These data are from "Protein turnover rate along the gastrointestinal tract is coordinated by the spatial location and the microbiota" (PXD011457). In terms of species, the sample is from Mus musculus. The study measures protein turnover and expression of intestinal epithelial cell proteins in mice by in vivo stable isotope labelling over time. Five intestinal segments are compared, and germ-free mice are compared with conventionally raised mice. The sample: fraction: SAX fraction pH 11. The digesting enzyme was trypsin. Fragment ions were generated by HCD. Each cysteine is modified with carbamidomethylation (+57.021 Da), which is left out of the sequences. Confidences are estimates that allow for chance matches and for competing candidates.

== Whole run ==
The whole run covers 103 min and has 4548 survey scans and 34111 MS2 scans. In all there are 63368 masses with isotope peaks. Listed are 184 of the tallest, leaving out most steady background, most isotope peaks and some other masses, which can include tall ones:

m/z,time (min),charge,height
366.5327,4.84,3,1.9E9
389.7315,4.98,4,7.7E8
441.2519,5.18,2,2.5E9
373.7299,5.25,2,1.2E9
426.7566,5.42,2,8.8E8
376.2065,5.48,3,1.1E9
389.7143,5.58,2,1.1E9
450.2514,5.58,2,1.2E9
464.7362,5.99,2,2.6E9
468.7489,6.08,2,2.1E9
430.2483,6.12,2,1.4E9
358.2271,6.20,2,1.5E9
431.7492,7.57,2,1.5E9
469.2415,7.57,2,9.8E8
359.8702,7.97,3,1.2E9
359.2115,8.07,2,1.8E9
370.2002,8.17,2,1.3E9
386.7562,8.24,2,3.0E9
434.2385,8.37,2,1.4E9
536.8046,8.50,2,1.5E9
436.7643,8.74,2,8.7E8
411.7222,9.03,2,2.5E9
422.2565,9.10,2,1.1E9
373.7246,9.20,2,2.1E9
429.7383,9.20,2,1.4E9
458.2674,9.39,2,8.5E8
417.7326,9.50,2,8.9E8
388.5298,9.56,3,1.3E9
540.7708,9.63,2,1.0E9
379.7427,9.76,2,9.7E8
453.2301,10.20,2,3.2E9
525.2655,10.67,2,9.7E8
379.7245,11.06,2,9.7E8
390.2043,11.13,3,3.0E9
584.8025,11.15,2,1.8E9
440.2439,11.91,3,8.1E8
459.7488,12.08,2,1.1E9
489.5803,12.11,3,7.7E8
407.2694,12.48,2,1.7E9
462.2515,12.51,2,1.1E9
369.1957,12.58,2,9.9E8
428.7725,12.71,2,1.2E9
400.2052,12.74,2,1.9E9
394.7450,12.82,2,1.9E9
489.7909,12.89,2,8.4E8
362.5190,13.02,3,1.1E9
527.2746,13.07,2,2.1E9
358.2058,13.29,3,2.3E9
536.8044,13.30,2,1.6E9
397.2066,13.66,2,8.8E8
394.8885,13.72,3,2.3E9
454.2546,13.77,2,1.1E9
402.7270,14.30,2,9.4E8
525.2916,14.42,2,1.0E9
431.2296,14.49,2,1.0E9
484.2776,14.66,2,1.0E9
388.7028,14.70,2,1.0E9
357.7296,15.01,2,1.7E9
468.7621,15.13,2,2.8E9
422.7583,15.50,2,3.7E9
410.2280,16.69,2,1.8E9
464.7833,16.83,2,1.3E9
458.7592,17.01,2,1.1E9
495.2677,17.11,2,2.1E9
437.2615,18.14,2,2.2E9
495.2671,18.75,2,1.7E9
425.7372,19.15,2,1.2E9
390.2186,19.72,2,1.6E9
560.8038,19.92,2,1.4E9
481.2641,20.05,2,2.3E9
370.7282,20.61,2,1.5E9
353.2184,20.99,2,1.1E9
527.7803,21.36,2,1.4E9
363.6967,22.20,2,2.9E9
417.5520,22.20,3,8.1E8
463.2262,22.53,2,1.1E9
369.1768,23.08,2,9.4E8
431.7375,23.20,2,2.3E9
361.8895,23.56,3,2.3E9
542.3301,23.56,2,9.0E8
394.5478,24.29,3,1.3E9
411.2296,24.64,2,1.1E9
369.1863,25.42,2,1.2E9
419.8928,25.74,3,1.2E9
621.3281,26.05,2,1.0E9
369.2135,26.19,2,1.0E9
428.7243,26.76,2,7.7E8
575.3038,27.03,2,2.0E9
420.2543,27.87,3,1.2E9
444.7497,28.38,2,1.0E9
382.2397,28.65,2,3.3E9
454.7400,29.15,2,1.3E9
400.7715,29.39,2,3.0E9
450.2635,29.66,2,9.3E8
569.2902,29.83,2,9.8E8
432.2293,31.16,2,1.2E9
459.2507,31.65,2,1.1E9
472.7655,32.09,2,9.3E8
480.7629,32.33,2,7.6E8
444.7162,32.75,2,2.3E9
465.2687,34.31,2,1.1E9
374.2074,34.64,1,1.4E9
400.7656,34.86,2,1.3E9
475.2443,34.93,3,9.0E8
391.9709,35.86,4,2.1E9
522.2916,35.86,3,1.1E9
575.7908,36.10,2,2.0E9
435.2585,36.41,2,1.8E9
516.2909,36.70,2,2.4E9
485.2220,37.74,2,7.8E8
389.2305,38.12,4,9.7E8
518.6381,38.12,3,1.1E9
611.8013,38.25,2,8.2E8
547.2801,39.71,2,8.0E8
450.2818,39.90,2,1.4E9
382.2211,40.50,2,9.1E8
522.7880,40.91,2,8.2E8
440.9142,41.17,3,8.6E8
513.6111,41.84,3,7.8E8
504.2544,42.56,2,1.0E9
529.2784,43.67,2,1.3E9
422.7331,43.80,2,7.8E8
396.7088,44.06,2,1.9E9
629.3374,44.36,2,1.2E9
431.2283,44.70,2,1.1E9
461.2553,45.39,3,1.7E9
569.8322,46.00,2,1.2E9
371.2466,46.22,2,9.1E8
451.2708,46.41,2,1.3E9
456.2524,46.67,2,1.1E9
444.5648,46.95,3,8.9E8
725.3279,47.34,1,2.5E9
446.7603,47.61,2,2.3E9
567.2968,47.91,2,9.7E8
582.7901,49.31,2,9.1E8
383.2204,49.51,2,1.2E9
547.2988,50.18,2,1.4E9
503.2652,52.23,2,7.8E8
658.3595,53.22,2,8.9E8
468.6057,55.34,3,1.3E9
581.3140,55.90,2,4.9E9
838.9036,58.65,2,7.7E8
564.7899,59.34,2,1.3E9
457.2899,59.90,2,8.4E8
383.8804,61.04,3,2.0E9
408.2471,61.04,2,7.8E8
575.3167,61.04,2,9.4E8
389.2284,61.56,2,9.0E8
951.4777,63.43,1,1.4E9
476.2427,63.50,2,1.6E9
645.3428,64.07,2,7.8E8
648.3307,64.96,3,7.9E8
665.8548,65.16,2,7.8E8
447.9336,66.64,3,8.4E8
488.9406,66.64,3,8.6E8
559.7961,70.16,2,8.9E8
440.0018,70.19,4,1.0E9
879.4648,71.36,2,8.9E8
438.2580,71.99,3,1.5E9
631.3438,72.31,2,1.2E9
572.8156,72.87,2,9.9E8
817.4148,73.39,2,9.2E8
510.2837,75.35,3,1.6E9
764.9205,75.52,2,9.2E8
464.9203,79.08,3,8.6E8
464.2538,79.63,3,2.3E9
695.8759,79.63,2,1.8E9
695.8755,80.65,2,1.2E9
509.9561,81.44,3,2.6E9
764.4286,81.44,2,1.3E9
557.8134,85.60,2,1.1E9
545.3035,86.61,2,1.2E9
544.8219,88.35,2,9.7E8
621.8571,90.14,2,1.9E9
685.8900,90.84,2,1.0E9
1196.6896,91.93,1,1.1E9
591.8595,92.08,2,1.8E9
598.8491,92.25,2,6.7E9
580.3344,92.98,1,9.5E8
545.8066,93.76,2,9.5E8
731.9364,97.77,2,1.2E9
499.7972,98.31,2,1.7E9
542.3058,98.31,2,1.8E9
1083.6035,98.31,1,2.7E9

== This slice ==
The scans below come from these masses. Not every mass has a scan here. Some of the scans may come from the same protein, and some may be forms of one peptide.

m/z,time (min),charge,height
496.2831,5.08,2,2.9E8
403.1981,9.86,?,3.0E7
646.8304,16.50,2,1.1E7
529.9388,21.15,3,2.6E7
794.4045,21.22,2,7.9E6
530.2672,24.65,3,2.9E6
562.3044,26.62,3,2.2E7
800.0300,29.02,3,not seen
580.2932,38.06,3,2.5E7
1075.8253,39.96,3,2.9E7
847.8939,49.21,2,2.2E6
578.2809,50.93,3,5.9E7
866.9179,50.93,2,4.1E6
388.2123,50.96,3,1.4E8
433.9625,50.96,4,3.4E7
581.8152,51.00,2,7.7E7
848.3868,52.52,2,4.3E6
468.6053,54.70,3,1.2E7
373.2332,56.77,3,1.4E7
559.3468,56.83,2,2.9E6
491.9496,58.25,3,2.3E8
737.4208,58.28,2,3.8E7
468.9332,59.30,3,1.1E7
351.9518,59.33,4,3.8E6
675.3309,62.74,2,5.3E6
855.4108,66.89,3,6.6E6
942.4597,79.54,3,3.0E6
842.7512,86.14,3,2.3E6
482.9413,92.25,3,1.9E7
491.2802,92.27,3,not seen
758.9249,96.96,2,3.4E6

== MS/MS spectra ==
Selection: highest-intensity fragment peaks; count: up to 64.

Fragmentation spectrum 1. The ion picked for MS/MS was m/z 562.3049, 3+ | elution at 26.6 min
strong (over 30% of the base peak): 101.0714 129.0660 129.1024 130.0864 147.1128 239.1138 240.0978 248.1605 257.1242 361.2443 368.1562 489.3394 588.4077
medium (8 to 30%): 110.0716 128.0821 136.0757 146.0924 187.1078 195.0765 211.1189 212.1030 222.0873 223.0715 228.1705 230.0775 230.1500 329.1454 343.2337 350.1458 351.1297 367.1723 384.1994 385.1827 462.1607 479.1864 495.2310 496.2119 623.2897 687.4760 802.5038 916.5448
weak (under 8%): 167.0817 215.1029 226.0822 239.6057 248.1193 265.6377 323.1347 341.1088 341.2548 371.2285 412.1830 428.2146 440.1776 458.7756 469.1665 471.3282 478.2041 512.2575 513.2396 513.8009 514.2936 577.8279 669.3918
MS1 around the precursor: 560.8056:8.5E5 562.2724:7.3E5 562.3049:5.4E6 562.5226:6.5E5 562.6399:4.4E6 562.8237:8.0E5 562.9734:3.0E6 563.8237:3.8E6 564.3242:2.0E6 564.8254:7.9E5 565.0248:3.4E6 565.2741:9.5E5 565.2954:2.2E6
Candidates: {"QQQQQQNDVVKLTK": 0.99}
Annotation: 101.0714 is a1; 129.1024 is y1-H2O; 130.0864 is y1-NH3; 147.1128 is y1; 187.1078 is int. DV-CO; 215.1029 is int. DV; 228.1705 is int. VK; 230.0775 is int. ND; 230.1500 is y2-H2O; 239.1138 is b2-H2O; 240.0978 is b2-NH3; 248.1605 is y2; 257.1242 is b2; 329.1454 is int. NDV; 341.2548 is int. VKL; 343.2337 is y3-H2O; 361.2443 is y3; 367.1723 is b3-H2O; 368.1562 is b3-NH3; 385.1827 is b3; 428.2146 is int. NDVV; 458.7756 is y8++; 471.3282 is y4-H2O; 489.3394 is y4; 495.2310 is b4-H2O; 496.2119 is b4-NH3; 513.2396 is b4; 513.8009 is y9-H2O++; 514.2936 is y9-NH3++; 577.8279 is y10-H2O++; 588.4077 is y5; 623.2897 is b5-H2O; 687.4760 is y6; 802.5038 is y7; 916.5448 is y8

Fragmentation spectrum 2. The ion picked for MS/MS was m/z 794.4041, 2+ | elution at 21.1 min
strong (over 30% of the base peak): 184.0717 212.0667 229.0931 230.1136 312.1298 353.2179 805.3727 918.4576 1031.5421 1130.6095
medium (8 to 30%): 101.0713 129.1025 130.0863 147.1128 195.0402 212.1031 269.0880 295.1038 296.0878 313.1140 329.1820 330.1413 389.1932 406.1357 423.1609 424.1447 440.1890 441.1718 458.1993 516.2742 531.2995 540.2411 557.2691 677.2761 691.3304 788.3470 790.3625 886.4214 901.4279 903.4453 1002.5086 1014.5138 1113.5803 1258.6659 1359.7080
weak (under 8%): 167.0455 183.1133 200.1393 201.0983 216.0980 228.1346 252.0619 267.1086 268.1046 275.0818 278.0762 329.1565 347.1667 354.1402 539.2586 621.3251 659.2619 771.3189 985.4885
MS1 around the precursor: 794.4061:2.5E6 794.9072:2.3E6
Candidates: {"NNTQVLINCRNNK": 0.99}
Annotation: 101.0713 is Q immonium; 129.1025 is y1-H2O; 130.0863 is y1-NH3; 147.1128 is y1; 200.1393 is int. QV-CO; 201.0983 is a2; 212.0667 is b2-NH3; 212.1031 is int. TQ-H2O; 216.0980 is int. NT; 228.1346 is int. QV; 229.0931 is b2; 230.1136 is int. TQ; 275.0818 is int. NC; 312.1298 is b3-H2O; 313.1140 is b3-NH3; 329.1820 is int. TQV; 330.1413 is b3; 440.1890 is b4-H2O; 441.1718 is b4-NH3; 458.1993 is b4; 516.2742 is y8++; 531.2995 is y4; 539.2586 is b5-H2O; 540.2411 is b5-NH3; 557.2691 is b5; 621.3251 is y10-NH3++; 691.3304 is y5; 788.3470 is y6-NH3; 805.3727 is y6; 901.4279 is y7-NH3; 918.4576 is y7; 1014.5138 is y8-NH3; 1031.5421 is y8; 1113.5803 is y9-NH3; 1130.6095 is y9; 1258.6659 is y10; 1359.7080 is y11

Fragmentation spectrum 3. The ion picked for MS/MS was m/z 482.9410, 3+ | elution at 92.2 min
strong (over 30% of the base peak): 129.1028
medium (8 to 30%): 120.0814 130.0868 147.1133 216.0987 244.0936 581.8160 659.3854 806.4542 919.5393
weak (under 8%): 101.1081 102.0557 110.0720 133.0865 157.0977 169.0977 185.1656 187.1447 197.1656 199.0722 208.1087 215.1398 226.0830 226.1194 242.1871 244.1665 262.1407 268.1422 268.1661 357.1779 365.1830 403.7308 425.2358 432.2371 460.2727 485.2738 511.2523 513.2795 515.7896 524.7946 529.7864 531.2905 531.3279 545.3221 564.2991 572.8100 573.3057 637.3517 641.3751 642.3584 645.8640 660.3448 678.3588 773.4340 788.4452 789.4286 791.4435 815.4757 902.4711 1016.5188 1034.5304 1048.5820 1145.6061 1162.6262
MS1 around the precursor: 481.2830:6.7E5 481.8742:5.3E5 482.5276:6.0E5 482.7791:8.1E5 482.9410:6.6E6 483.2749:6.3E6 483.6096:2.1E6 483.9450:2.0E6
Candidates: {"(carb)-LKNELFQRLDK": 0.85}
Annotation: 101.1081 is K immonium; 102.0557 is E immonium; 120.0814 is F immonium; 129.1028 is a1; 130.0868 is y1-NH3; 147.1133 is y1; 157.0977 is b1; 216.0987 is int. NE-CO; 226.0830 is int. NE-H2O; 244.0936 is int. NE; 262.1407 is y2; 268.1661 is b2-NH3; 357.1779 is int. NEL; 403.7308 is y6++; 432.2371 is int. FQR; 460.2727 is y7++; 485.2738 is int. KNEL; 511.2523 is b4-NH3; 513.2795 is int. QRLD; 515.7896 is y8-H2O++; 524.7946 is y8++; 531.3279 is y4; 545.3221 is int. LFQR; 572.8100 is y9-H2O++; 573.3057 is y9-NH3++; 581.8160 is y9++; 637.3517 is y10-NH3++; 641.3751 is y5-H2O; 642.3584 is y5-NH3; 645.8640 is y10++; 659.3854 is y5; 789.4286 is y6-NH3; 806.4542 is y6; 919.5393 is y7; 1048.5820 is y8; 1145.6061 is y9-NH3; 1162.6262 is y9

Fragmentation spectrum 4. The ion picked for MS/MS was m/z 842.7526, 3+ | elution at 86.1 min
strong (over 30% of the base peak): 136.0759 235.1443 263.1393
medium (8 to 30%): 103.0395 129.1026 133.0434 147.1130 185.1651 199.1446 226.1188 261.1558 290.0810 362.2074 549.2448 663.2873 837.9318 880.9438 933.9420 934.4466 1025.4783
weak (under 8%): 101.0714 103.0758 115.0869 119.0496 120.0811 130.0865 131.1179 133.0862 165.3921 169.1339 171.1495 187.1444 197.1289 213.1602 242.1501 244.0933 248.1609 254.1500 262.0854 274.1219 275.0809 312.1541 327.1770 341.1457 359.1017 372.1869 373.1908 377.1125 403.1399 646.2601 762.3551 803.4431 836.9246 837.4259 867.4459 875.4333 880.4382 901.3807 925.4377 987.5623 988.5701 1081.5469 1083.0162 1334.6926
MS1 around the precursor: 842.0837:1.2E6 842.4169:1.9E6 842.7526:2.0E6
Candidates: {"YVVLCESPQDSRTLLVNCQNK picked at isotope +3": 0.98}
Annotation: 101.0714 is Q immonium; 129.1026 is y1-H2O; 130.0865 is y1-NH3; 133.0434 is C(cam) immonium; 136.0759 is Y immonium; 147.1130 is y1; 171.1495 is int. VV-CO; 185.1651 is int. VL-CO; 199.1446 is int. VV; 213.1602 is int. VL; 226.1188 is int. PQ; 235.1443 is a2; 244.0933 is int. QD; 261.1558 is y2; 262.0854 is int. CE-CO; 263.1393 is b2; 274.1219 is int. LC; 275.0809 is int. NC; 290.0810 is int. CE; 341.1457 is int. PQD; 359.1017 is int. CES-H2O; 362.2074 is b3; 372.1869 is y3-NH3; 373.1908 is int. VLC; 377.1125 is int. CES; 403.1399 is int. NCQ; 549.2448 is y4; 646.2601 is y5-NH3; 663.2873 is y5; 762.3551 is y6; 836.9246 is y14++; 837.4259 is y14++ M+1; 837.9318 is y14++ M+2; 875.4333 is y7; 880.4382 is y15++; 880.9438 is y15++ M+1

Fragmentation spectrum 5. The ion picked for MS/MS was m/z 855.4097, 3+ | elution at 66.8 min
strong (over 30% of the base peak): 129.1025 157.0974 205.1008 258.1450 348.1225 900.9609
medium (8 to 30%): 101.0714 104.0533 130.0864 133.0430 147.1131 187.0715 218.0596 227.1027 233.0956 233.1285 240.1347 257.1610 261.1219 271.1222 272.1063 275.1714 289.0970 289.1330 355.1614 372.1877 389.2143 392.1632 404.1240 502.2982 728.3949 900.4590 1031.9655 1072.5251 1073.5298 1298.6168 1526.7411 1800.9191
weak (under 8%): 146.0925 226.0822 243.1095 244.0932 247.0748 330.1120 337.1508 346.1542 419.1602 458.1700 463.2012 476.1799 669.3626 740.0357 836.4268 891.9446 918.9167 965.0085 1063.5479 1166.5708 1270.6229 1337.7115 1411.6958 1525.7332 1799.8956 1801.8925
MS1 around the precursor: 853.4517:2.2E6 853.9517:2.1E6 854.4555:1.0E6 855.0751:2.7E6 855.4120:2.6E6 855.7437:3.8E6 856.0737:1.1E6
Candidates: {"TMDAGCKPYMAPERINPELNQK picked at isotope +1": 0.99}
Annotation: 101.0714 is Q immonium; 104.0533 is M immonium; 129.1025 is y1-H2O; 130.0864 is y1-NH3; 133.0430 is C(cam) immonium; 147.1131 is y1; 205.1008 is a2; 233.0956 is b2; 244.0932 is int. DAG; 257.1610 is y2-H2O; 258.1450 is y2-NH3; 275.1714 is y2; 289.0970 is int. AGC; 330.1120 is b3-H2O; 346.1542 is int. GCK; 348.1225 is b3; 372.1877 is y3-NH3; 389.2143 is y3; 392.1632 is int. PYM; 404.1240 is int. DAGC; 419.1602 is b4; 458.1700 is b5-H2O; 463.2012 is int. PYMA; 476.1799 is b5; 502.2982 is y4; 669.3626 is y11++; 728.3949 is y6; 891.9446 is y15-NH3++; 900.4590 is y15++; 900.9609 is y15++ M+1; 1337.7115 is y11; 1799.8956 is y15

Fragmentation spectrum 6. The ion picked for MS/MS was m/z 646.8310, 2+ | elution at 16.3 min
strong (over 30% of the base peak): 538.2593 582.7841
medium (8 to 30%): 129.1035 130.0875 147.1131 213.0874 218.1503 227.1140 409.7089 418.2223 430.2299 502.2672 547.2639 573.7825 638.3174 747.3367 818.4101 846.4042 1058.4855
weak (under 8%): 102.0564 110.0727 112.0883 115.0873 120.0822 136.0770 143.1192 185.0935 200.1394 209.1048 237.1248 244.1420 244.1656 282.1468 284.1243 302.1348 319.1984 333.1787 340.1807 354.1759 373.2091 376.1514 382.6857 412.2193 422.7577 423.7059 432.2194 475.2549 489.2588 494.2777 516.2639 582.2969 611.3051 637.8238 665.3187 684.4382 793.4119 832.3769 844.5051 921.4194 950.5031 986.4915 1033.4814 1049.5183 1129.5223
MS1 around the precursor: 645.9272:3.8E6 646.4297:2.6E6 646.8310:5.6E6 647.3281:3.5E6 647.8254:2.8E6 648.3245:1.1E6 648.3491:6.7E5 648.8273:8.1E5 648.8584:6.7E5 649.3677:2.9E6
Candidates: {"SRFCRGVPDAK": 0.99}
Annotation: 112.0883 is R-NH3 immonium; 120.0822 is F immonium; 129.1035 is y1-H2O; 130.0875 is y1-NH3; 147.1131 is y1; 185.0935 is int. PD-CO; 200.1394 is y2-H2O; 213.0874 is int. PD; 218.1503 is y2; 227.1140 is b2-NH3; 244.1420 is b2; 284.1243 is int. PDA; 333.1787 is y3; 354.1759 is b5++; 382.6857 is b6++; 412.2193 is y4-H2O; 423.7059 is b7-NH3++; 430.2299 is y4; 432.2194 is b7++; 516.2639 is y9-H2O++; 538.2593 is b9++; 573.7825 is b10++; 637.8238 is precursor-H2O++; 638.3174 is precursor-NH3++; 747.3367 is b6-NH3; 846.4042 is b7-NH3; 1049.5183 is y9; 1058.4855 is b9-NH3; 1129.5223 is b10-NH3

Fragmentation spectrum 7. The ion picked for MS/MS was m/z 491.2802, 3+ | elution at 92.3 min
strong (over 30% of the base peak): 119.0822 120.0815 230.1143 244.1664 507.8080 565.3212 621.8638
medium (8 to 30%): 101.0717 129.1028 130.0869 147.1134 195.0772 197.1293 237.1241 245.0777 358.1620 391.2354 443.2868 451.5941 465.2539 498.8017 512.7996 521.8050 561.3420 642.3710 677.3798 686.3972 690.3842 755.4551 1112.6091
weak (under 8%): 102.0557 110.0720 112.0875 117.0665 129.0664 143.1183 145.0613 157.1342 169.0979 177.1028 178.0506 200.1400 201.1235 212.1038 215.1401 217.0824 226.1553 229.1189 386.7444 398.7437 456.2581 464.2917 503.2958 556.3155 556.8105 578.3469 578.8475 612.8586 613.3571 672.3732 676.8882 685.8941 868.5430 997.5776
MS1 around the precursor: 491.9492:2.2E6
Candidates: {"TQIDELLRQRLS": 0.99}
Annotation: 101.0717 is Q immonium; 102.0557 is E immonium; 112.0875 is R-NH3 immonium; 201.1235 is y2-H2O; 212.1038 is b2-H2O; 217.0824 is int. DE-CO; 229.1189 is int. ID; 230.1143 is b2; 245.0777 is int. DE; 358.1620 is int. IDE; 386.7444 is y6++; 443.2868 is y7++; 498.8017 is y8-H2O++; 503.2958 is y4; 507.8080 is y8++; 556.3155 is y9-H2O++; 556.8105 is y9-NH3++; 565.3212 is y9++; 612.8586 is y10-H2O++; 613.3571 is y10-NH3++; 621.8638 is y10++; 642.3710 is y5-NH3; 676.8882 is y11-H2O++; 677.3798 is y11-NH3++; 685.8941 is y11++; 686.3972 is y11++ M+1; 755.4551 is y6-NH3; 868.5430 is y7-NH3; 997.5776 is y8-NH3; 1112.6091 is y9-NH3

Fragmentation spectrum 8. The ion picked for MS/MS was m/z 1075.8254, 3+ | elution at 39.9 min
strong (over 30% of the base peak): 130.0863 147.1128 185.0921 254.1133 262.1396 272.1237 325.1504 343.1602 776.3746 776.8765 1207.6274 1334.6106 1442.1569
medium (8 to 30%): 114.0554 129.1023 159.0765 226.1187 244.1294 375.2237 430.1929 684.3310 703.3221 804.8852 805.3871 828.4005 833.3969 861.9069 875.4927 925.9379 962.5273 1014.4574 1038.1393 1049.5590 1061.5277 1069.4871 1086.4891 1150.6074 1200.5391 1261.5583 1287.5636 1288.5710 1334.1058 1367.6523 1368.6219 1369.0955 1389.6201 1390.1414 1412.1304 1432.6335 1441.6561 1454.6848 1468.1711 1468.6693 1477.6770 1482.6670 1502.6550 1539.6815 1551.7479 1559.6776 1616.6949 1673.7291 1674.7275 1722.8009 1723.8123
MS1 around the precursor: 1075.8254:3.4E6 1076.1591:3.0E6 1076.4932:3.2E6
Candidates: {"(carb)-AASASQGGRSGGGGGSSGAGGGPSCGTSSSRSGLLDK": 0.60}
Annotation: 129.1023 is y1-H2O; 130.0863 is y1-NH3; 147.1128 is y1; 159.0765 is int. AS; 185.0921 is int. PS; 244.1294 is y2-H2O; 262.1396 is y2; 375.2237 is y3; 684.3310 is y13++; 776.3746 is y15++; 776.8765 is y15++ M+1; 804.8852 is y16++; 805.3871 is y16++ M+1; 833.3969 is y17++; 861.9069 is y18++; 875.4927 is y8; 925.9379 is y20++; 962.5273 is y9; 1049.5590 is y10; 1069.4871 is b13-H2O; 1150.6074 is y11; 1207.6274 is y12; 1288.5710 is b16; 1334.1058 is y31++; 1334.6106 is y31++ M+1; 1367.6523 is y13; 1389.6201 is y32-NH3++; 1441.6561 is y33++; 1442.1569 is y33++ M+1; 1454.6848 is y14; 1468.1711 is y34-H2O++; 1468.6693 is y34-NH3++; 1482.6670 is b35++; 1551.7479 is y15; 1674.7275 is b22; 1722.8009 is y18; 1723.8123 is y18 M+1

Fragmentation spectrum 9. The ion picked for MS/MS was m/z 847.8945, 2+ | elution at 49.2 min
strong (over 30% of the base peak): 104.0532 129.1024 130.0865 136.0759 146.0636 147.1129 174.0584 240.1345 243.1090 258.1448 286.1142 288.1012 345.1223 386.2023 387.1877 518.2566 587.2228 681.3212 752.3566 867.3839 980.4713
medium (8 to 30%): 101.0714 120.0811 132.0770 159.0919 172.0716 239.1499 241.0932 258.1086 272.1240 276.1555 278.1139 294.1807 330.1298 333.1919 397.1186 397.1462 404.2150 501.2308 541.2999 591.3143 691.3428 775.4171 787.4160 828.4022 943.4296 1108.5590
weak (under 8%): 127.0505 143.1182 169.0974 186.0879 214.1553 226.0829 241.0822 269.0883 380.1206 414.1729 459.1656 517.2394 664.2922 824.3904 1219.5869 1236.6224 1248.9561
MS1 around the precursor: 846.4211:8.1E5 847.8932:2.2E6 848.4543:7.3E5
Candidates: {"(ac)-MNGNQKLDAYNQEK": 0.99}
Annotation: 101.0714 is Q immonium; 104.0532 is M immonium; 129.1024 is y1-H2O; 130.0865 is y1-NH3; 136.0759 is Y immonium; 146.0636 is a1; 147.1129 is y1; 172.0716 is int. NG; 174.0584 is b1; 243.1090 is int. NQ; 258.1086 is int. QE; 258.1448 is y2-H2O; 276.1555 is y2; 278.1139 is int. YN; 286.1142 is int. NGN; 288.1012 is b2; 345.1223 is b3; 386.2023 is y3-H2O; 387.1877 is y3-NH3; 404.2150 is y3; 414.1729 is int. NGNQ; 459.1656 is b4; 501.2308 is y4-NH3; 518.2566 is y4; 587.2228 is b5; 664.2922 is y5-NH3; 681.3212 is y5; 752.3566 is y6; 828.4022 is b7; 867.3839 is y7; 943.4296 is b8; 980.4713 is y8; 1108.5590 is y9; 1219.5869 is y10-NH3; 1236.6224 is y10

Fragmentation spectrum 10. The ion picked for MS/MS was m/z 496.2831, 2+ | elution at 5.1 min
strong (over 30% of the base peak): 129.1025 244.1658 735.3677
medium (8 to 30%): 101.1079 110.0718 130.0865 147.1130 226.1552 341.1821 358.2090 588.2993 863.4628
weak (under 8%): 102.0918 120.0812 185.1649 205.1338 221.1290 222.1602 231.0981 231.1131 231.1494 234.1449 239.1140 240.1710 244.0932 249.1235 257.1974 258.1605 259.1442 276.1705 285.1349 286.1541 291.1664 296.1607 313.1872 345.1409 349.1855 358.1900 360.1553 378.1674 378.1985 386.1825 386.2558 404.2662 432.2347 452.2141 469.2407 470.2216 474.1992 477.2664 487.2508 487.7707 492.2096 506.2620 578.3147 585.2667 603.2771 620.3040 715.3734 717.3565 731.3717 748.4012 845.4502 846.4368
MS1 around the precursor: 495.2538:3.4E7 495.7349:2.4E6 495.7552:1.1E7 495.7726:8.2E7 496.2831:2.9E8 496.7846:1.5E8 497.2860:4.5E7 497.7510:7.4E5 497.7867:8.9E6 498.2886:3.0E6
Candidates: {"KKFTENPK": 0.99}
Annotation: 101.1079 is a1; 120.0812 is F immonium; 129.1025 is y1-H2O; 130.0865 is y1-NH3; 147.1130 is y1; 221.1290 is int. FT-CO; 226.1552 is y2-H2O; 231.0981 is int. TE; 231.1131 is int. FT-H2O; 240.1710 is b2-NH3; 244.0932 is int. EN; 244.1658 is y2; 249.1235 is int. FT; 257.1974 is b2; 276.1705 is int. KF; 341.1821 is y3-NH3; 345.1409 is int. TEN; 358.2090 is y3; 360.1553 is int. FTE-H2O; 378.1674 is int. FTE; 386.2558 is b3-H2O; 404.2662 is b3; 432.2347 is y7++; 469.2407 is y4-H2O; 470.2216 is y4-NH3; 487.2508 is y4; 487.7707 is precursor-NH3++; 492.2096 is int. FTEN; 506.2620 is int. KFTE; 588.2993 is y5; 717.3565 is y6-H2O; 731.3717 is b6-NH3; 735.3677 is y6; 748.4012 is b6; 845.4502 is b7; 846.4368 is y7-NH3; 863.4628 is y7

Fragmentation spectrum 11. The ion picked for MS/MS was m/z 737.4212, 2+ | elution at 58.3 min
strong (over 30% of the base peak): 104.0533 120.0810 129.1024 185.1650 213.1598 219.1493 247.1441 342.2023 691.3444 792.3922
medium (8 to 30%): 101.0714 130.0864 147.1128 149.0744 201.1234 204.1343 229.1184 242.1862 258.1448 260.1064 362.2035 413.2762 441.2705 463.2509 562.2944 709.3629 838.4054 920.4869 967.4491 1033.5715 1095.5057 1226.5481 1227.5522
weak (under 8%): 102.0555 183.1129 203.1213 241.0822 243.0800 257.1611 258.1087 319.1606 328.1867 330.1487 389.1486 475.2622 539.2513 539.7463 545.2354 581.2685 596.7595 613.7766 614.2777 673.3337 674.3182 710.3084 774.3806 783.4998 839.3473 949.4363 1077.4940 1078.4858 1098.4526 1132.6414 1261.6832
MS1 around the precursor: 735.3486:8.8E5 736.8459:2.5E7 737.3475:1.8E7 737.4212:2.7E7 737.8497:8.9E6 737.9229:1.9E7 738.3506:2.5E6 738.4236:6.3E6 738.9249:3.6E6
Candidates: {"LVEVIKTPMTSQK": 0.99}
Annotation: 101.0714 is Q immonium; 102.0555 is E immonium; 104.0533 is M immonium; 129.1024 is y1-H2O; 130.0864 is y1-NH3; 147.1128 is y1; 185.1650 is a2; 201.1234 is int. VE-CO; 213.1598 is b2; 229.1184 is int. VE; 242.1862 is int. IK; 257.1611 is y2-H2O; 258.1448 is y2-NH3; 328.1867 is int. VEV; 330.1487 is int. TPM; 342.2023 is b3; 362.2035 is y3; 413.2762 is a4; 441.2705 is b4; 463.2509 is y4; 545.2354 is int. PMTSQ; 673.3337 is y6-H2O; 674.3182 is y6-NH3; 691.3444 is y6; 774.3806 is y7-H2O; 783.4998 is b7; 792.3922 is y7; 920.4869 is y8; 1033.5715 is y9; 1132.6414 is y10; 1261.6832 is y11
Probable second peptide in the scan: FVMQEEFSRDGK, 2+, precursor 736.85. Ions: 204.1343 is y2; 247.1441 is b2; 319.1606 is y3; 475.2622 is y4; 562.2944 is y5; 709.3629 is y6; 838.4054 is y7; 967.4491 is y8; 1095.5057 is y9; 1226.5481 is y10

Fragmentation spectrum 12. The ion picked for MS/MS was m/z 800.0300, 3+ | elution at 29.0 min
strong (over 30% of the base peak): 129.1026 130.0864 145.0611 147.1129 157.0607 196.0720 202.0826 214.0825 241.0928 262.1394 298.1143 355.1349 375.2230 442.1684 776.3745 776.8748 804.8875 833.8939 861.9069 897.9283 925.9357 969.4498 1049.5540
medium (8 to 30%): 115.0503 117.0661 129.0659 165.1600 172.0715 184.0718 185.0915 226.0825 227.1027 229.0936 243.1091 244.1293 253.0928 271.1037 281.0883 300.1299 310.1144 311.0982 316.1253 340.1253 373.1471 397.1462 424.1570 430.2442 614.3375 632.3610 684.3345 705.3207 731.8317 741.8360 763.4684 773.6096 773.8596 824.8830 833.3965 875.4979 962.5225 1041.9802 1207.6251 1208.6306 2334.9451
Candidates: {"SGGGGGSSGAGGGPSCGTSSSRSGLLDK picked at isotope +1": 0.99}
Annotation: 115.0503 is int. GG; 117.0661 is a2; 129.0659 is int. GA; 129.1026 is y1-H2O; 130.0864 is y1-NH3; 145.0611 is b2; 147.1129 is y1; 172.0715 is int. GGG; 184.0718 is b3-H2O; 185.0915 is int. PS; 202.0826 is b3; 229.0936 is int. GGGG; 241.0928 is b4-H2O; 243.1091 is int. GAGG; 244.1293 is y2-H2O; 262.1394 is y2; 298.1143 is b5-H2O; 316.1253 is b5; 355.1349 is b6-H2O; 373.1471 is b6; 375.2230 is y3; 442.1684 is b7-H2O; 632.3610 is y6; 684.3345 is y13++; 776.3745 is y15++; 776.8748 is y15++ M+1; 804.8875 is y16++; 824.8830 is y17-NH3++; 833.3965 is y17++; 833.8939 is y17++ M+1; 861.9069 is y18++; 875.4979 is y8; 925.9357 is y20++; 962.5225 is y9; 969.4498 is y21++; 1049.5540 is y10; 1207.6251 is y12; 1208.6306 is y12 M+1

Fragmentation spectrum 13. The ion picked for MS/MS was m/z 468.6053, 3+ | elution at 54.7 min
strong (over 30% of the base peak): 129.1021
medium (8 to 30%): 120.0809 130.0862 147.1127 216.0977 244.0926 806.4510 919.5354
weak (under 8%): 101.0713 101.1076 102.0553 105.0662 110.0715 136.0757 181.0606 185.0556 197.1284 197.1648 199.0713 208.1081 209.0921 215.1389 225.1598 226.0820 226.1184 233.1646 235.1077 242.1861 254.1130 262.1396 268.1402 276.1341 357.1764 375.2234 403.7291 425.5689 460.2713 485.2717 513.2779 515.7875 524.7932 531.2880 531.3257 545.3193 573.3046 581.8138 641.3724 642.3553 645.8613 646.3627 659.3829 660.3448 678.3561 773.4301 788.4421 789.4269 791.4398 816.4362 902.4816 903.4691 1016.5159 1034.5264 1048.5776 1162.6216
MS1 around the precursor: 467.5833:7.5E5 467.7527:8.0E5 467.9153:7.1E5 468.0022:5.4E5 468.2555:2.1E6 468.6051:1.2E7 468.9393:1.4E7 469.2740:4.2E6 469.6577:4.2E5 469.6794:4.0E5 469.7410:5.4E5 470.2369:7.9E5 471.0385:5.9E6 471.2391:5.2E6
Against scan 3, the neutral mass is about 43.01 Da lighter. Shared peaks include scan 3's y6++, y7, y7++, y8, y8++, y9, y9++ and y10++.
Candidates: {"LKNELFQRLDK": 0.99}
Annotation: 101.0713 is Q immonium; 101.1076 is K immonium; 102.0553 is E immonium; 120.0809 is F immonium; 129.1021 is y1-H2O; 130.0862 is y1-NH3; 147.1127 is y1; 225.1598 is b2-NH3; 242.1861 is b2; 262.1396 is y2; 357.1764 is int. NEL; 375.2234 is y3; 403.7291 is y6++; 460.2713 is y7++; 485.2717 is b4; 513.2779 is int. QRLD; 515.7875 is y8-H2O++; 524.7932 is y8++; 531.3257 is y4; 545.3193 is int. LFQR; 573.3046 is y9-NH3++; 581.8138 is y9++; 641.3724 is y5-H2O; 642.3553 is y5-NH3; 645.8613 is y10++; 646.3627 is y10++ M+1; 659.3829 is y5; 788.4421 is y6-H2O; 789.4269 is y6-NH3; 806.4510 is y6; 919.5354 is y7; 1048.5776 is y8; 1162.6216 is y9

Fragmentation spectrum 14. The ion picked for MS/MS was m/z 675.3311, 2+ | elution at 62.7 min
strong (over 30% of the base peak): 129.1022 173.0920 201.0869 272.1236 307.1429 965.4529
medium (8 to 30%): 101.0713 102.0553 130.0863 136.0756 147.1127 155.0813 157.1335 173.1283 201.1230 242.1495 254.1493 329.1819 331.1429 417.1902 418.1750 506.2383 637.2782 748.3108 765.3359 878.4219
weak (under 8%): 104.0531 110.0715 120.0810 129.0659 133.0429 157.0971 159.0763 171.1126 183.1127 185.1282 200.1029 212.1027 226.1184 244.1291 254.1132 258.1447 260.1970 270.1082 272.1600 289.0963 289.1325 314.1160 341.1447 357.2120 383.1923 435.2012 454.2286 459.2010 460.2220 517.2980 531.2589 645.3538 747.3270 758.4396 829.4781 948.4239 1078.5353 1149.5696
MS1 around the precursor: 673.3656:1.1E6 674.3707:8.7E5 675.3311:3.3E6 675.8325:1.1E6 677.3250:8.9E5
Candidates: {"AEAISLQMAQCK": 0.99}
Annotation: 101.0713 is Q immonium; 102.0553 is E immonium; 104.0531 is M immonium; 129.1022 is y1-H2O; 130.0863 is y1-NH3; 133.0429 is C(cam) immonium; 147.1127 is y1; 157.1335 is int. AI-CO; 173.0920 is a2; 173.1283 is int. IS-CO; 183.1127 is int. IS-H2O; 185.1282 is int. AI; 200.1029 is int. AQ; 201.0869 is b2; 201.1230 is int. IS; 242.1495 is int. LQ; 244.1291 is a3; 254.1132 is b3-H2O; 254.1493 is int. AIS-H2O; 272.1236 is b3; 272.1600 is int. AIS; 289.0963 is int. QC; 289.1325 is y2-H2O; 307.1429 is y2; 329.1819 is int. SLQ; 331.1429 is int. QMA; 417.1902 is y3-H2O; 418.1750 is y3-NH3; 435.2012 is y3; 454.2286 is b5-H2O; 459.2010 is int. QMAQ; 460.2220 is int. SLQM; 506.2383 is y4; 531.2589 is y9-NH3++; 637.2782 is y5; 748.3108 is y6-NH3; 765.3359 is y6; 878.4219 is y7; 948.4239 is y8-NH3; 965.4529 is y8; 1078.5353 is y9; 1149.5696 is y10

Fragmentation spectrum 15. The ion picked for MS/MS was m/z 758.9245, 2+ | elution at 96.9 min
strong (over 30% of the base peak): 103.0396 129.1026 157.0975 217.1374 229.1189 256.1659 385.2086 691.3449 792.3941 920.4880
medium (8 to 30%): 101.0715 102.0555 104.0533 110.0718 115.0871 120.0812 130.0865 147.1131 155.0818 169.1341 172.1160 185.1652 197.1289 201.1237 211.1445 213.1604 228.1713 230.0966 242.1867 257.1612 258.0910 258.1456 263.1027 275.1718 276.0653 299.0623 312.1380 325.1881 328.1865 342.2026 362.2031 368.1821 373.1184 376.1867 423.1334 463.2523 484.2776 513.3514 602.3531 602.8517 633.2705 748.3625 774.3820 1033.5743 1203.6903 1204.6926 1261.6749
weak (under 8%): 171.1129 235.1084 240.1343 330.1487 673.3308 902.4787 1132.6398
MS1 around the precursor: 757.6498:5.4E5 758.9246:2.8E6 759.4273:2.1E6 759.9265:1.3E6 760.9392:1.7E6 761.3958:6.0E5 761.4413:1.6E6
Compared with scan 11, the neutral mass is about 43.01 Da heavier. Recurring here: that scan's y3, y4, y6, y7, y8, y9, y10 and y11. Moved by the same mass: that scan's b2 to 256.1659, b3 to 385.2086, b4 to 484.2776.
Candidates: {"(carb)-LVEVIKTPMTSQK": 0.90}
Annotation: 101.0715 is Q immonium; 102.0555 is E immonium; 104.0533 is M immonium; 129.1026 is a1; 130.0865 is y1-NH3; 147.1131 is y1; 157.0975 is b1; 185.1652 is int. VI-CO; 201.1237 is int. VE-CO; 213.1604 is int. VI; 228.1713 is a2; 229.1189 is int. VE; 242.1867 is int. IK; 256.1659 is b2; 257.1612 is y2-H2O; 258.1456 is y2-NH3; 275.1718 is y2; 312.1380 is int. TPM-H2O; 328.1865 is int. VEV; 330.1487 is int. TPM; 342.2026 is int. EVI; 362.2031 is y3; 385.2086 is b3; 463.2523 is y4; 484.2776 is b4; 673.3308 is y6-H2O; 691.3449 is y6; 774.3820 is y7-H2O; 792.3941 is y7; 902.4787 is y8-H2O; 920.4880 is y8; 1033.5743 is y9; 1132.6398 is y10; 1261.6749 is y11

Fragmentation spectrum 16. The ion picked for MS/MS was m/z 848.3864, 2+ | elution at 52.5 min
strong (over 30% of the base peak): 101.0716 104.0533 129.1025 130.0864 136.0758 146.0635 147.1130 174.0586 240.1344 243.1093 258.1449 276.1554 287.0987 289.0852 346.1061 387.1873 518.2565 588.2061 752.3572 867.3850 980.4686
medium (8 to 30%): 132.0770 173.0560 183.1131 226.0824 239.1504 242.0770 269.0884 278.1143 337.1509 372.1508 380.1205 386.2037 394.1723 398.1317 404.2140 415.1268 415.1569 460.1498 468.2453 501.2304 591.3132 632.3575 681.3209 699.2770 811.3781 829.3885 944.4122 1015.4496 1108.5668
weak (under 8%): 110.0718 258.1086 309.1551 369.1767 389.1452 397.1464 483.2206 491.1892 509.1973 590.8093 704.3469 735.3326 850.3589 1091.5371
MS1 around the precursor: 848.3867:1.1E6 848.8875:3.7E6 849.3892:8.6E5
Compared with scan 9, this peptide measures about 0.98 Da heavier. Shared peaks include that scan's y2, y3, y4, y5, y6, y7, y8 and y9.
Candidates: {"(carb)-MNGNQKLDAYNQEK": 0.90}
Annotation: 101.0716 is Q immonium; 104.0533 is M immonium; 129.1025 is y1-H2O; 130.0864 is y1-NH3; 136.0758 is Y immonium; 147.1130 is y1; 243.1093 is int. NQ; 258.1086 is int. QE; 258.1449 is y2-H2O; 276.1554 is y2; 278.1143 is int. YN; 372.1508 is int. NQE; 386.2037 is y3-H2O; 387.1873 is y3-NH3; 404.2140 is y3; 501.2304 is y4-NH3; 518.2565 is y4; 681.3209 is y5; 704.3469 is y12++; 735.3326 is y6-NH3; 752.3572 is y6; 850.3589 is y7-NH3; 867.3850 is y7; 980.4686 is y8; 1091.5371 is y9-NH3; 1108.5668 is y9

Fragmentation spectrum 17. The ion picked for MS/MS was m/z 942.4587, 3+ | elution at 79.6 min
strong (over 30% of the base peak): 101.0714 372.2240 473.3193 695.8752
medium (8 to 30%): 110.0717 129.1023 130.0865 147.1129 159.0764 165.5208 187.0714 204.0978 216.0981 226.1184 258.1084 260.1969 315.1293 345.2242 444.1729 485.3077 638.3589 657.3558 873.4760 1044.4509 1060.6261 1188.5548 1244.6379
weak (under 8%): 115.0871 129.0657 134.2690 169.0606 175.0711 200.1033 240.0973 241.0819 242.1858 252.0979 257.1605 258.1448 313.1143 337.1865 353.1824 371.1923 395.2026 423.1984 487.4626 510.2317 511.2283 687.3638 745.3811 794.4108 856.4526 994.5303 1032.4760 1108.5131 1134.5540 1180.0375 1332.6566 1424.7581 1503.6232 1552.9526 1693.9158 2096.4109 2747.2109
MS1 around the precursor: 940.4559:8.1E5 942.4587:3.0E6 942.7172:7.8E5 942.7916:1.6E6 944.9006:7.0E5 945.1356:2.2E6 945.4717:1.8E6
Candidates: {"DAQELSQNTCIKQDAQSLHGDIPQK picked at isotope +1": 0.90}
Annotation: 101.0714 is Q immonium; 110.0717 is H immonium; 129.1023 is y1-H2O; 130.0865 is y1-NH3; 147.1129 is y1; 159.0764 is a2; 169.0606 is b2-H2O; 187.0714 is b2; 257.1605 is y2-H2O; 258.1448 is y2-NH3; 315.1293 is b3; 353.1824 is int. QEL-H2O; 371.1923 is int. QEL; 372.2240 is y3; 395.2026 is int. SLHG; 423.1984 is int. LHGD; 444.1729 is b4; 485.3077 is y4; 657.3558 is y6; 794.4108 is y7; 994.5303 is y9; 1134.5540 is y20++

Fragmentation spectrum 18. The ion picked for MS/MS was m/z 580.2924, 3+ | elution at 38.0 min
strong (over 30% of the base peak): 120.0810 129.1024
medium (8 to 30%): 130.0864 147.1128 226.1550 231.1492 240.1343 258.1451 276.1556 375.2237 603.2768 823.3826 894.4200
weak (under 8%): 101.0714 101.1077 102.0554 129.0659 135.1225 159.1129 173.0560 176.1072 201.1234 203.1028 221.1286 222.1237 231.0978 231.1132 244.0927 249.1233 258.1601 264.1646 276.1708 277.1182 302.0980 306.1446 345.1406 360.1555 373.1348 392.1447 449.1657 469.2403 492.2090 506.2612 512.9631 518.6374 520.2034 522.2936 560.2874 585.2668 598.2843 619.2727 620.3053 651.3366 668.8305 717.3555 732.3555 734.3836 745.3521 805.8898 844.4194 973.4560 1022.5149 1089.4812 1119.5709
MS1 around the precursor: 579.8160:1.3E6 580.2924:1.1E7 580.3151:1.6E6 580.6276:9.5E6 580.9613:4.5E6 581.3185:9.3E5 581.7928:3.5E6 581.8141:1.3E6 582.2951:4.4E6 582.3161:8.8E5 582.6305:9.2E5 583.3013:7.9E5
Candidates: {"KFTENPKAGDEFVEK": 0.99}
Annotation: 101.0714 is int. AG-CO; 101.1077 is a1; 102.0554 is E immonium; 120.0810 is F immonium; 129.0659 is int. AG; 129.1024 is y1-H2O; 130.0864 is y1-NH3; 147.1128 is y1; 173.0560 is int. GD; 203.1028 is int. TE-CO; 221.1286 is int. FT-CO; 226.1550 is int. PK; 231.0978 is int. TE; 231.1132 is int. FT-H2O; 244.0927 is int. EN; 249.1233 is int. FT; 258.1451 is y2-H2O; 258.1601 is b2-H2O; 276.1556 is y2; 276.1708 is b2; 277.1182 is int. EF; 302.0980 is int. GDE; 345.1406 is int. TEN; 373.1348 is int. AGDE; 375.2237 is y3; 392.1447 is int. DEF; 449.1657 is int. GDEF; 469.2403 is int. ENPK; 492.2090 is int. FTEN; 506.2612 is b4; 522.2936 is y4; 560.2874 is y10++; 598.2843 is int. PKAGDE; 603.2768 is b5-NH3; 620.3053 is b5; 651.3366 is y5; 717.3555 is b6; 732.3555 is b13++; 805.8898 is y14++; 823.3826 is y7; 894.4200 is y8; 1022.5149 is y9; 1119.5709 is y10

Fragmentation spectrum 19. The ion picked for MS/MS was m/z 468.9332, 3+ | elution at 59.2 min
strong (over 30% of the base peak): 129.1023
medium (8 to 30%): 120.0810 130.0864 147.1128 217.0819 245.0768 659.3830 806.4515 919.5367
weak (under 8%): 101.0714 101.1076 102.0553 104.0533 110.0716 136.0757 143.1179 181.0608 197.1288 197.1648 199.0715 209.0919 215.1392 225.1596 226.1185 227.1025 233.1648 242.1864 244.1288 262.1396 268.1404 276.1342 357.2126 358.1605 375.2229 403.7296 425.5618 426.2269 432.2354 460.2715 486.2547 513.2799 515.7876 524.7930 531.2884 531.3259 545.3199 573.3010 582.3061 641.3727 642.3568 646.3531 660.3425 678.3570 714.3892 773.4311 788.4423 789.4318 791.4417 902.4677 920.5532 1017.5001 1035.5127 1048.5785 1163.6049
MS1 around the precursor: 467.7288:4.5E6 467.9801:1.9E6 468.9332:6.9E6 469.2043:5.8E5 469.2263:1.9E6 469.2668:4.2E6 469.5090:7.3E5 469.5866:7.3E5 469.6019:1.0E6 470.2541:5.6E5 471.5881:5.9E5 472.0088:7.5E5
Compared with scan 13, this peptide measures about 0.98 Da heavier. Recurring here: scan 13's y4, y5, y6, y6++, y7, y7++, y8 and y8++. Moved by the same mass, divided by the ion's charge: that scan's b4 to 486.2547, y9 to 1163.6049, y9++ to 582.3061, y10++ to 646.3531.
Candidates: {"LKN(deam)ELFQRLDK": 0.99}
Annotation: 101.0714 is Q immonium; 101.1076 is K immonium; 102.0553 is E immonium; 120.0810 is F immonium; 129.1023 is y1-H2O; 130.0864 is y1-NH3; 147.1128 is y1; 225.1596 is b2-NH3; 242.1864 is b2; 244.1288 is y2-H2O; 262.1396 is y2; 357.2126 is b3; 358.1605 is int. N(deam)EL; 375.2229 is y3; 403.7296 is y6++; 432.2354 is int. FQR; 460.2715 is y7++; 486.2547 is b4; 513.2799 is int. QRLD; 515.7876 is b8++; 524.7930 is y8++; 531.3259 is y4; 545.3199 is int. LFQR; 573.3010 is y9-H2O++; 582.3061 is y9++; 641.3727 is y5-H2O; 642.3568 is y5-NH3; 646.3531 is y10++; 659.3830 is y5; 788.4423 is y6-H2O; 789.4318 is y6-NH3; 806.4515 is y6; 919.5367 is y7; 1048.5785 is y8; 1163.6049 is y9

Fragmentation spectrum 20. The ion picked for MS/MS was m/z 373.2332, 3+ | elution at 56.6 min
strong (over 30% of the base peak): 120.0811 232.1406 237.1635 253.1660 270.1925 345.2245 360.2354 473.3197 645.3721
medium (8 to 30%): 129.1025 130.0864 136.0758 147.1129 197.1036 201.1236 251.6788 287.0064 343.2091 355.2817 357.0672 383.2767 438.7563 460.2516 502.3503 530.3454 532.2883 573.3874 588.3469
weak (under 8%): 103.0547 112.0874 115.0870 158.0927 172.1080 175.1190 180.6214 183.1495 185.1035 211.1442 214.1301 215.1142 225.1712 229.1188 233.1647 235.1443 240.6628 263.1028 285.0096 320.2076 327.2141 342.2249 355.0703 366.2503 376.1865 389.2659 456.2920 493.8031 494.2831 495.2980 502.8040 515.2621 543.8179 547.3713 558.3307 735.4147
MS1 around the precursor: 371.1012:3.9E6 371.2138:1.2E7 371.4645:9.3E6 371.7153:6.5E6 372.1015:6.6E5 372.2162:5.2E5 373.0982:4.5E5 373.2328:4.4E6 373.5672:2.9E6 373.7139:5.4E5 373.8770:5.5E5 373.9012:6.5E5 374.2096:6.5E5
Candidates: {"IRIFDLGRK": 0.99}
Annotation: 112.0874 is R-NH3 immonium; 120.0811 is F immonium; 129.1025 is y1-H2O; 130.0864 is y1-NH3; 147.1129 is y1; 172.1080 is y3-NH3++; 180.6214 is y3++; 201.1236 is int. DL-CO; 214.1301 is int. GR; 229.1188 is int. DL; 237.1635 is y4++; 253.1660 is b2-NH3; 263.1028 is int. FD; 270.1925 is b2; 327.2141 is int. LGR; 342.2249 is y3-H2O; 343.2091 is y3-NH3; 355.2817 is a3; 360.2354 is y3; 366.2503 is b3-NH3; 376.1865 is int. IFD; 383.2767 is b3; 456.2920 is y4-NH3; 473.3197 is y4; 493.8031 is y8-H2O++; 502.3503 is a4; 502.8040 is y8++; 530.3454 is b4; 532.2883 is int. RIFD; 588.3469 is y5; 645.3721 is b5; 735.4147 is y6

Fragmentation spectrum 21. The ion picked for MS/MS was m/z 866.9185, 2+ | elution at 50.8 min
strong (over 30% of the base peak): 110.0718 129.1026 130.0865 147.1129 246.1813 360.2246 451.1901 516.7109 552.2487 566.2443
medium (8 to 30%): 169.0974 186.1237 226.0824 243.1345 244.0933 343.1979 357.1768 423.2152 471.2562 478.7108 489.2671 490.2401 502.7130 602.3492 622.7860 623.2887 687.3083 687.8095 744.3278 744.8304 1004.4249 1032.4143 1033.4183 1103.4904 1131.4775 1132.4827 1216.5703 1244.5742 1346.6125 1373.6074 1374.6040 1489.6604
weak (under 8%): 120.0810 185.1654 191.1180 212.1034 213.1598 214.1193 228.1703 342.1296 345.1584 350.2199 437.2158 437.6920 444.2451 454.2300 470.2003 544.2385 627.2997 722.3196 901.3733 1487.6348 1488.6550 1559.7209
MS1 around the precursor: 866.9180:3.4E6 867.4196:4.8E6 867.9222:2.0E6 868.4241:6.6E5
Candidates: {"AFDRHCNMVLENVK": 0.99}
Annotation: 110.0718 is H immonium; 120.0810 is F immonium; 129.1026 is y1-H2O; 130.0865 is y1-NH3; 147.1129 is y1; 185.1654 is int. VL-CO; 186.1237 is int. NV-CO; 191.1180 is a2; 213.1598 is int. VL; 214.1193 is int. NV; 226.0824 is int. EN-H2O; 228.1703 is y2-H2O; 243.1345 is int. LE; 244.0933 is int. EN; 246.1813 is y2; 343.1979 is y3-NH3; 345.1584 is int. NMV; 357.1768 is int. LEN; 360.2246 is y3; 451.1901 is b7++; 471.2562 is y4-H2O; 489.2671 is y4; 490.2401 is b4; 516.7109 is b8++; 566.2443 is b9++; 602.3492 is y5; 622.7860 is b10++; 623.2887 is b10++ M+1; 627.2997 is b5; 687.3083 is b11++; 687.8095 is b11++ M+1; 744.3278 is b12++; 744.8304 is b12++ M+1; 901.3733 is b7; 1004.4249 is a8; 1032.4143 is b8; 1033.4183 is b8 M+1; 1103.4904 is a9; 1131.4775 is b9; 1132.4827 is b9 M+1; 1216.5703 is a10; 1244.5742 is b10; 1373.6074 is b11; 1374.6040 is b11 M+1

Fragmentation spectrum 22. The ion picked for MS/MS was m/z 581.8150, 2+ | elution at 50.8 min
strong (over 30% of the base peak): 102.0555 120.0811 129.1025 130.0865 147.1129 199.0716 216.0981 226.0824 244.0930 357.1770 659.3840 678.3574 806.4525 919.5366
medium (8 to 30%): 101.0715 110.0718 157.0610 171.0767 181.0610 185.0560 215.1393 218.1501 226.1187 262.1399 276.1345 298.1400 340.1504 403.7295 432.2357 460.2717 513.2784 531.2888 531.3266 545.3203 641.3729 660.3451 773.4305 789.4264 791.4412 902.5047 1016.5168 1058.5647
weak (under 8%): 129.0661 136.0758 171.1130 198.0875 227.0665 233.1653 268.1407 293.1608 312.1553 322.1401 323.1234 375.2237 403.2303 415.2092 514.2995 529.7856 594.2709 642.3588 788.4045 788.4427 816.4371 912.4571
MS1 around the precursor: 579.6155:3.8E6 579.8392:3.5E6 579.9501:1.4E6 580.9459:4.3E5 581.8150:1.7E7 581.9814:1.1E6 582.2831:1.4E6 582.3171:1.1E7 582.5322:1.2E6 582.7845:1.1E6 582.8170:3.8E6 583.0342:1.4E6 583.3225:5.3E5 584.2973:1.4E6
Compared with scan 13, this peptide measures about 241.18 Da lighter. The peaks in common include that scan's y2, y3, y4, y5, y6, y6++, y7 and y7++. Shifted by that mass: that scan's b4 to 244.0930 (b2 here).
Candidates: {"NELFQRLDK": 0.99}
Annotation: 101.0715 is Q immonium; 102.0555 is E immonium; 120.0811 is F immonium; 129.1025 is y1-H2O; 130.0865 is y1-NH3; 147.1129 is y1; 216.0981 is a2; 226.0824 is b2-H2O; 227.0665 is b2-NH3; 244.0930 is b2; 262.1399 is y2; 276.1345 is int. FQ; 340.1504 is b3-NH3; 357.1770 is b3; 375.2237 is y3; 403.7295 is y6++; 432.2357 is int. FQR; 460.2717 is y7++; 513.2784 is int. QRLD; 514.2995 is y4-NH3; 531.3266 is y4; 545.3203 is int. LFQR; 641.3729 is y5-H2O; 642.3588 is y5-NH3; 659.3840 is y5; 788.4045 is b6; 788.4427 is y6-H2O; 789.4264 is y6-NH3; 806.4525 is y6; 902.5047 is y7-NH3; 919.5366 is y7; 1016.5168 is b8

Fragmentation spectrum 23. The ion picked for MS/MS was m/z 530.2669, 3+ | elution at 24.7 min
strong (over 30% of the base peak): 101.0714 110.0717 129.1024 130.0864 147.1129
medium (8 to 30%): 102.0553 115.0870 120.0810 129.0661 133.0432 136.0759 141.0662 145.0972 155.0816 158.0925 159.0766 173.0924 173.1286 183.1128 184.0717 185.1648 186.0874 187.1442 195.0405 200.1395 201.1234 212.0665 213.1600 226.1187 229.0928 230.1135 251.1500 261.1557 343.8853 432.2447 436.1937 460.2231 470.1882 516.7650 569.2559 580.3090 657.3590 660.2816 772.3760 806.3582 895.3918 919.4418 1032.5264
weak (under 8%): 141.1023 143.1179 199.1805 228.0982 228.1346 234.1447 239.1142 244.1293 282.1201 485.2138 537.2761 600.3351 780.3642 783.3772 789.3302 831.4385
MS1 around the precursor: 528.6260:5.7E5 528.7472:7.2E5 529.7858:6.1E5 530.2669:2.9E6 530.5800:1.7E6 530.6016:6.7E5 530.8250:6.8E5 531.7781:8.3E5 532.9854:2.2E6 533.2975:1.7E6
Compared with scan 2, this peptide measures about 0.99 Da heavier. Recurring here: scan 2's b2 and y1. Shifted by that mass, divided by the ion's charge: that scan's y6 to 806.3582, y7 to 919.4418, y8 to 1032.5264, y8++ to 516.7650.
Candidates: {"NNTQVLINCRN(deam)NK": 0.90, "NNTQVLINCRNN(deam)K": 0.05}
The doubt is over which residue is modified.
Annotation (best match): 101.0714 is Q immonium; 129.1024 is y1-H2O; 130.0864 is y1-NH3; 133.0432 is C(cam) immonium; 147.1129 is y1; 212.0665 is b2-NH3; 229.0928 is b2; 244.1293 is y2-NH3; 261.1557 is y2; 460.2231 is y7++; 516.7650 is y8++; 789.3302 is y6-NH3; 806.3582 is y6; 919.4418 is y7; 1032.5264 is y8

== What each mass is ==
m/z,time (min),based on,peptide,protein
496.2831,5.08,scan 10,KKFTENPK,Hadh
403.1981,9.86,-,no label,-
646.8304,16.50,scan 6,SRFCRGVPDAK,Rpl10 (or a close relative)
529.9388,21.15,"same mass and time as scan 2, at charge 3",NNTQVLINCRNNK,Snrpd2
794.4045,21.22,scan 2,NNTQVLINCRNNK,Snrpd2
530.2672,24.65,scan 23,NNTQVLINCRN(deam)NK (site uncertain),Snrpd2
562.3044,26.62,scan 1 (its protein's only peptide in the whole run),QQQQQQNDVVKLTK,Rab35 (rests on one peptide)
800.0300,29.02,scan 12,SGGGGGSSGAGGGPSCGTSSSRSGLLDK picked at isotope +1,Spcs2
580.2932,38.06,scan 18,KFTENPKAGDEFVEK,Hadh
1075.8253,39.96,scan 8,(carb)-AASASQGGRSGGGGGSSGAGGGPSCGTSSSRSGLLDK (uncertain),"Spcs2, if the peptide is right"
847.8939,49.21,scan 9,(ac)-MNGNQKLDAYNQEK,Fdps
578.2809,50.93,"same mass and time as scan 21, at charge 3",AFDRHCNMVLENVK,Snrpd2
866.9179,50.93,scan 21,AFDRHCNMVLENVK,Snrpd2
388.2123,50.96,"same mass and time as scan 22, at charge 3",NELFQRLDK,Hadh
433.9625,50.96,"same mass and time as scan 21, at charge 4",AFDRHCNMVLENVK,Snrpd2
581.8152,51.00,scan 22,NELFQRLDK,Hadh
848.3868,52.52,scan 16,(carb)-MNGNQKLDAYNQEK,Fdps
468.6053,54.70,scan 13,LKNELFQRLDK,Hadh
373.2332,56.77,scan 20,IRIFDLGRK,Rpl10 (or a close relative)
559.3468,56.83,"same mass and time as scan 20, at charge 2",IRIFDLGRK,Rpl10 (or a close relative)
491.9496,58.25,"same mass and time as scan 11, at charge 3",LVEVIKTPMTSQK,Hadh
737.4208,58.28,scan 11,LVEVIKTPMTSQK,Hadh
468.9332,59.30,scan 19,LKN(deam)ELFQRLDK,Hadh
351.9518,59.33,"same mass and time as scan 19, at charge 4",LKN(deam)ELFQRLDK,Hadh
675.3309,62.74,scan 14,AEAISLQMAQCK,Tbc1d15
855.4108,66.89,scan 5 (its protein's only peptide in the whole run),TMDAGCKPYMAPERINPELNQK picked at isotope +1,Map2k3 (rests on one peptide)
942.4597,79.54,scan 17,DAQELSQNTCIKQDAQSLHGDIPQK picked at isotope +1,Ddx21
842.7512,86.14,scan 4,YVVLCESPQDSRTLLVNCQNK picked at isotope +3,Tbc1d15
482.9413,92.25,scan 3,(carb)-LKNELFQRLDK,Hadh
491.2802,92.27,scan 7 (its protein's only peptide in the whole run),TQIDELLRQRLS,Tmf1 (rests on one peptide)
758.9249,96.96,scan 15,(carb)-LVEVIKTPMTSQK,Hadh

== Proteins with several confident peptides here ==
- Scans 2, 21 and 23: 2 peptides of Small nuclear ribonucleoprotein Sm D2 (Snrpd2, P62317). These scans cover residues 38-50 and 58-71 of its 118 residues.
- Scans 3, 10, 11, 13, 15, 18, 19 and 22: 5 peptides of Hydroxyacyl-coenzyme A dehydrogenase, mitochondrial (Hadh, Q61425). These scans cover residues 80-95, 126-136 and 180-192 of its 314 residues.
- Scans 4 and 14: 2 peptides of TBC1 domain family member 15 (Tbc1d15, Q9CXF4). These scans cover residues 180-200 and 590-601 of its 671 residues.
- Scans 6 and 20: 2 peptides of Large ribosomal subunit protein uL16 (Rpl10, Q6ZWV3). These scans cover residues 20-39 of its 214 residues. Each could also come from a close relative.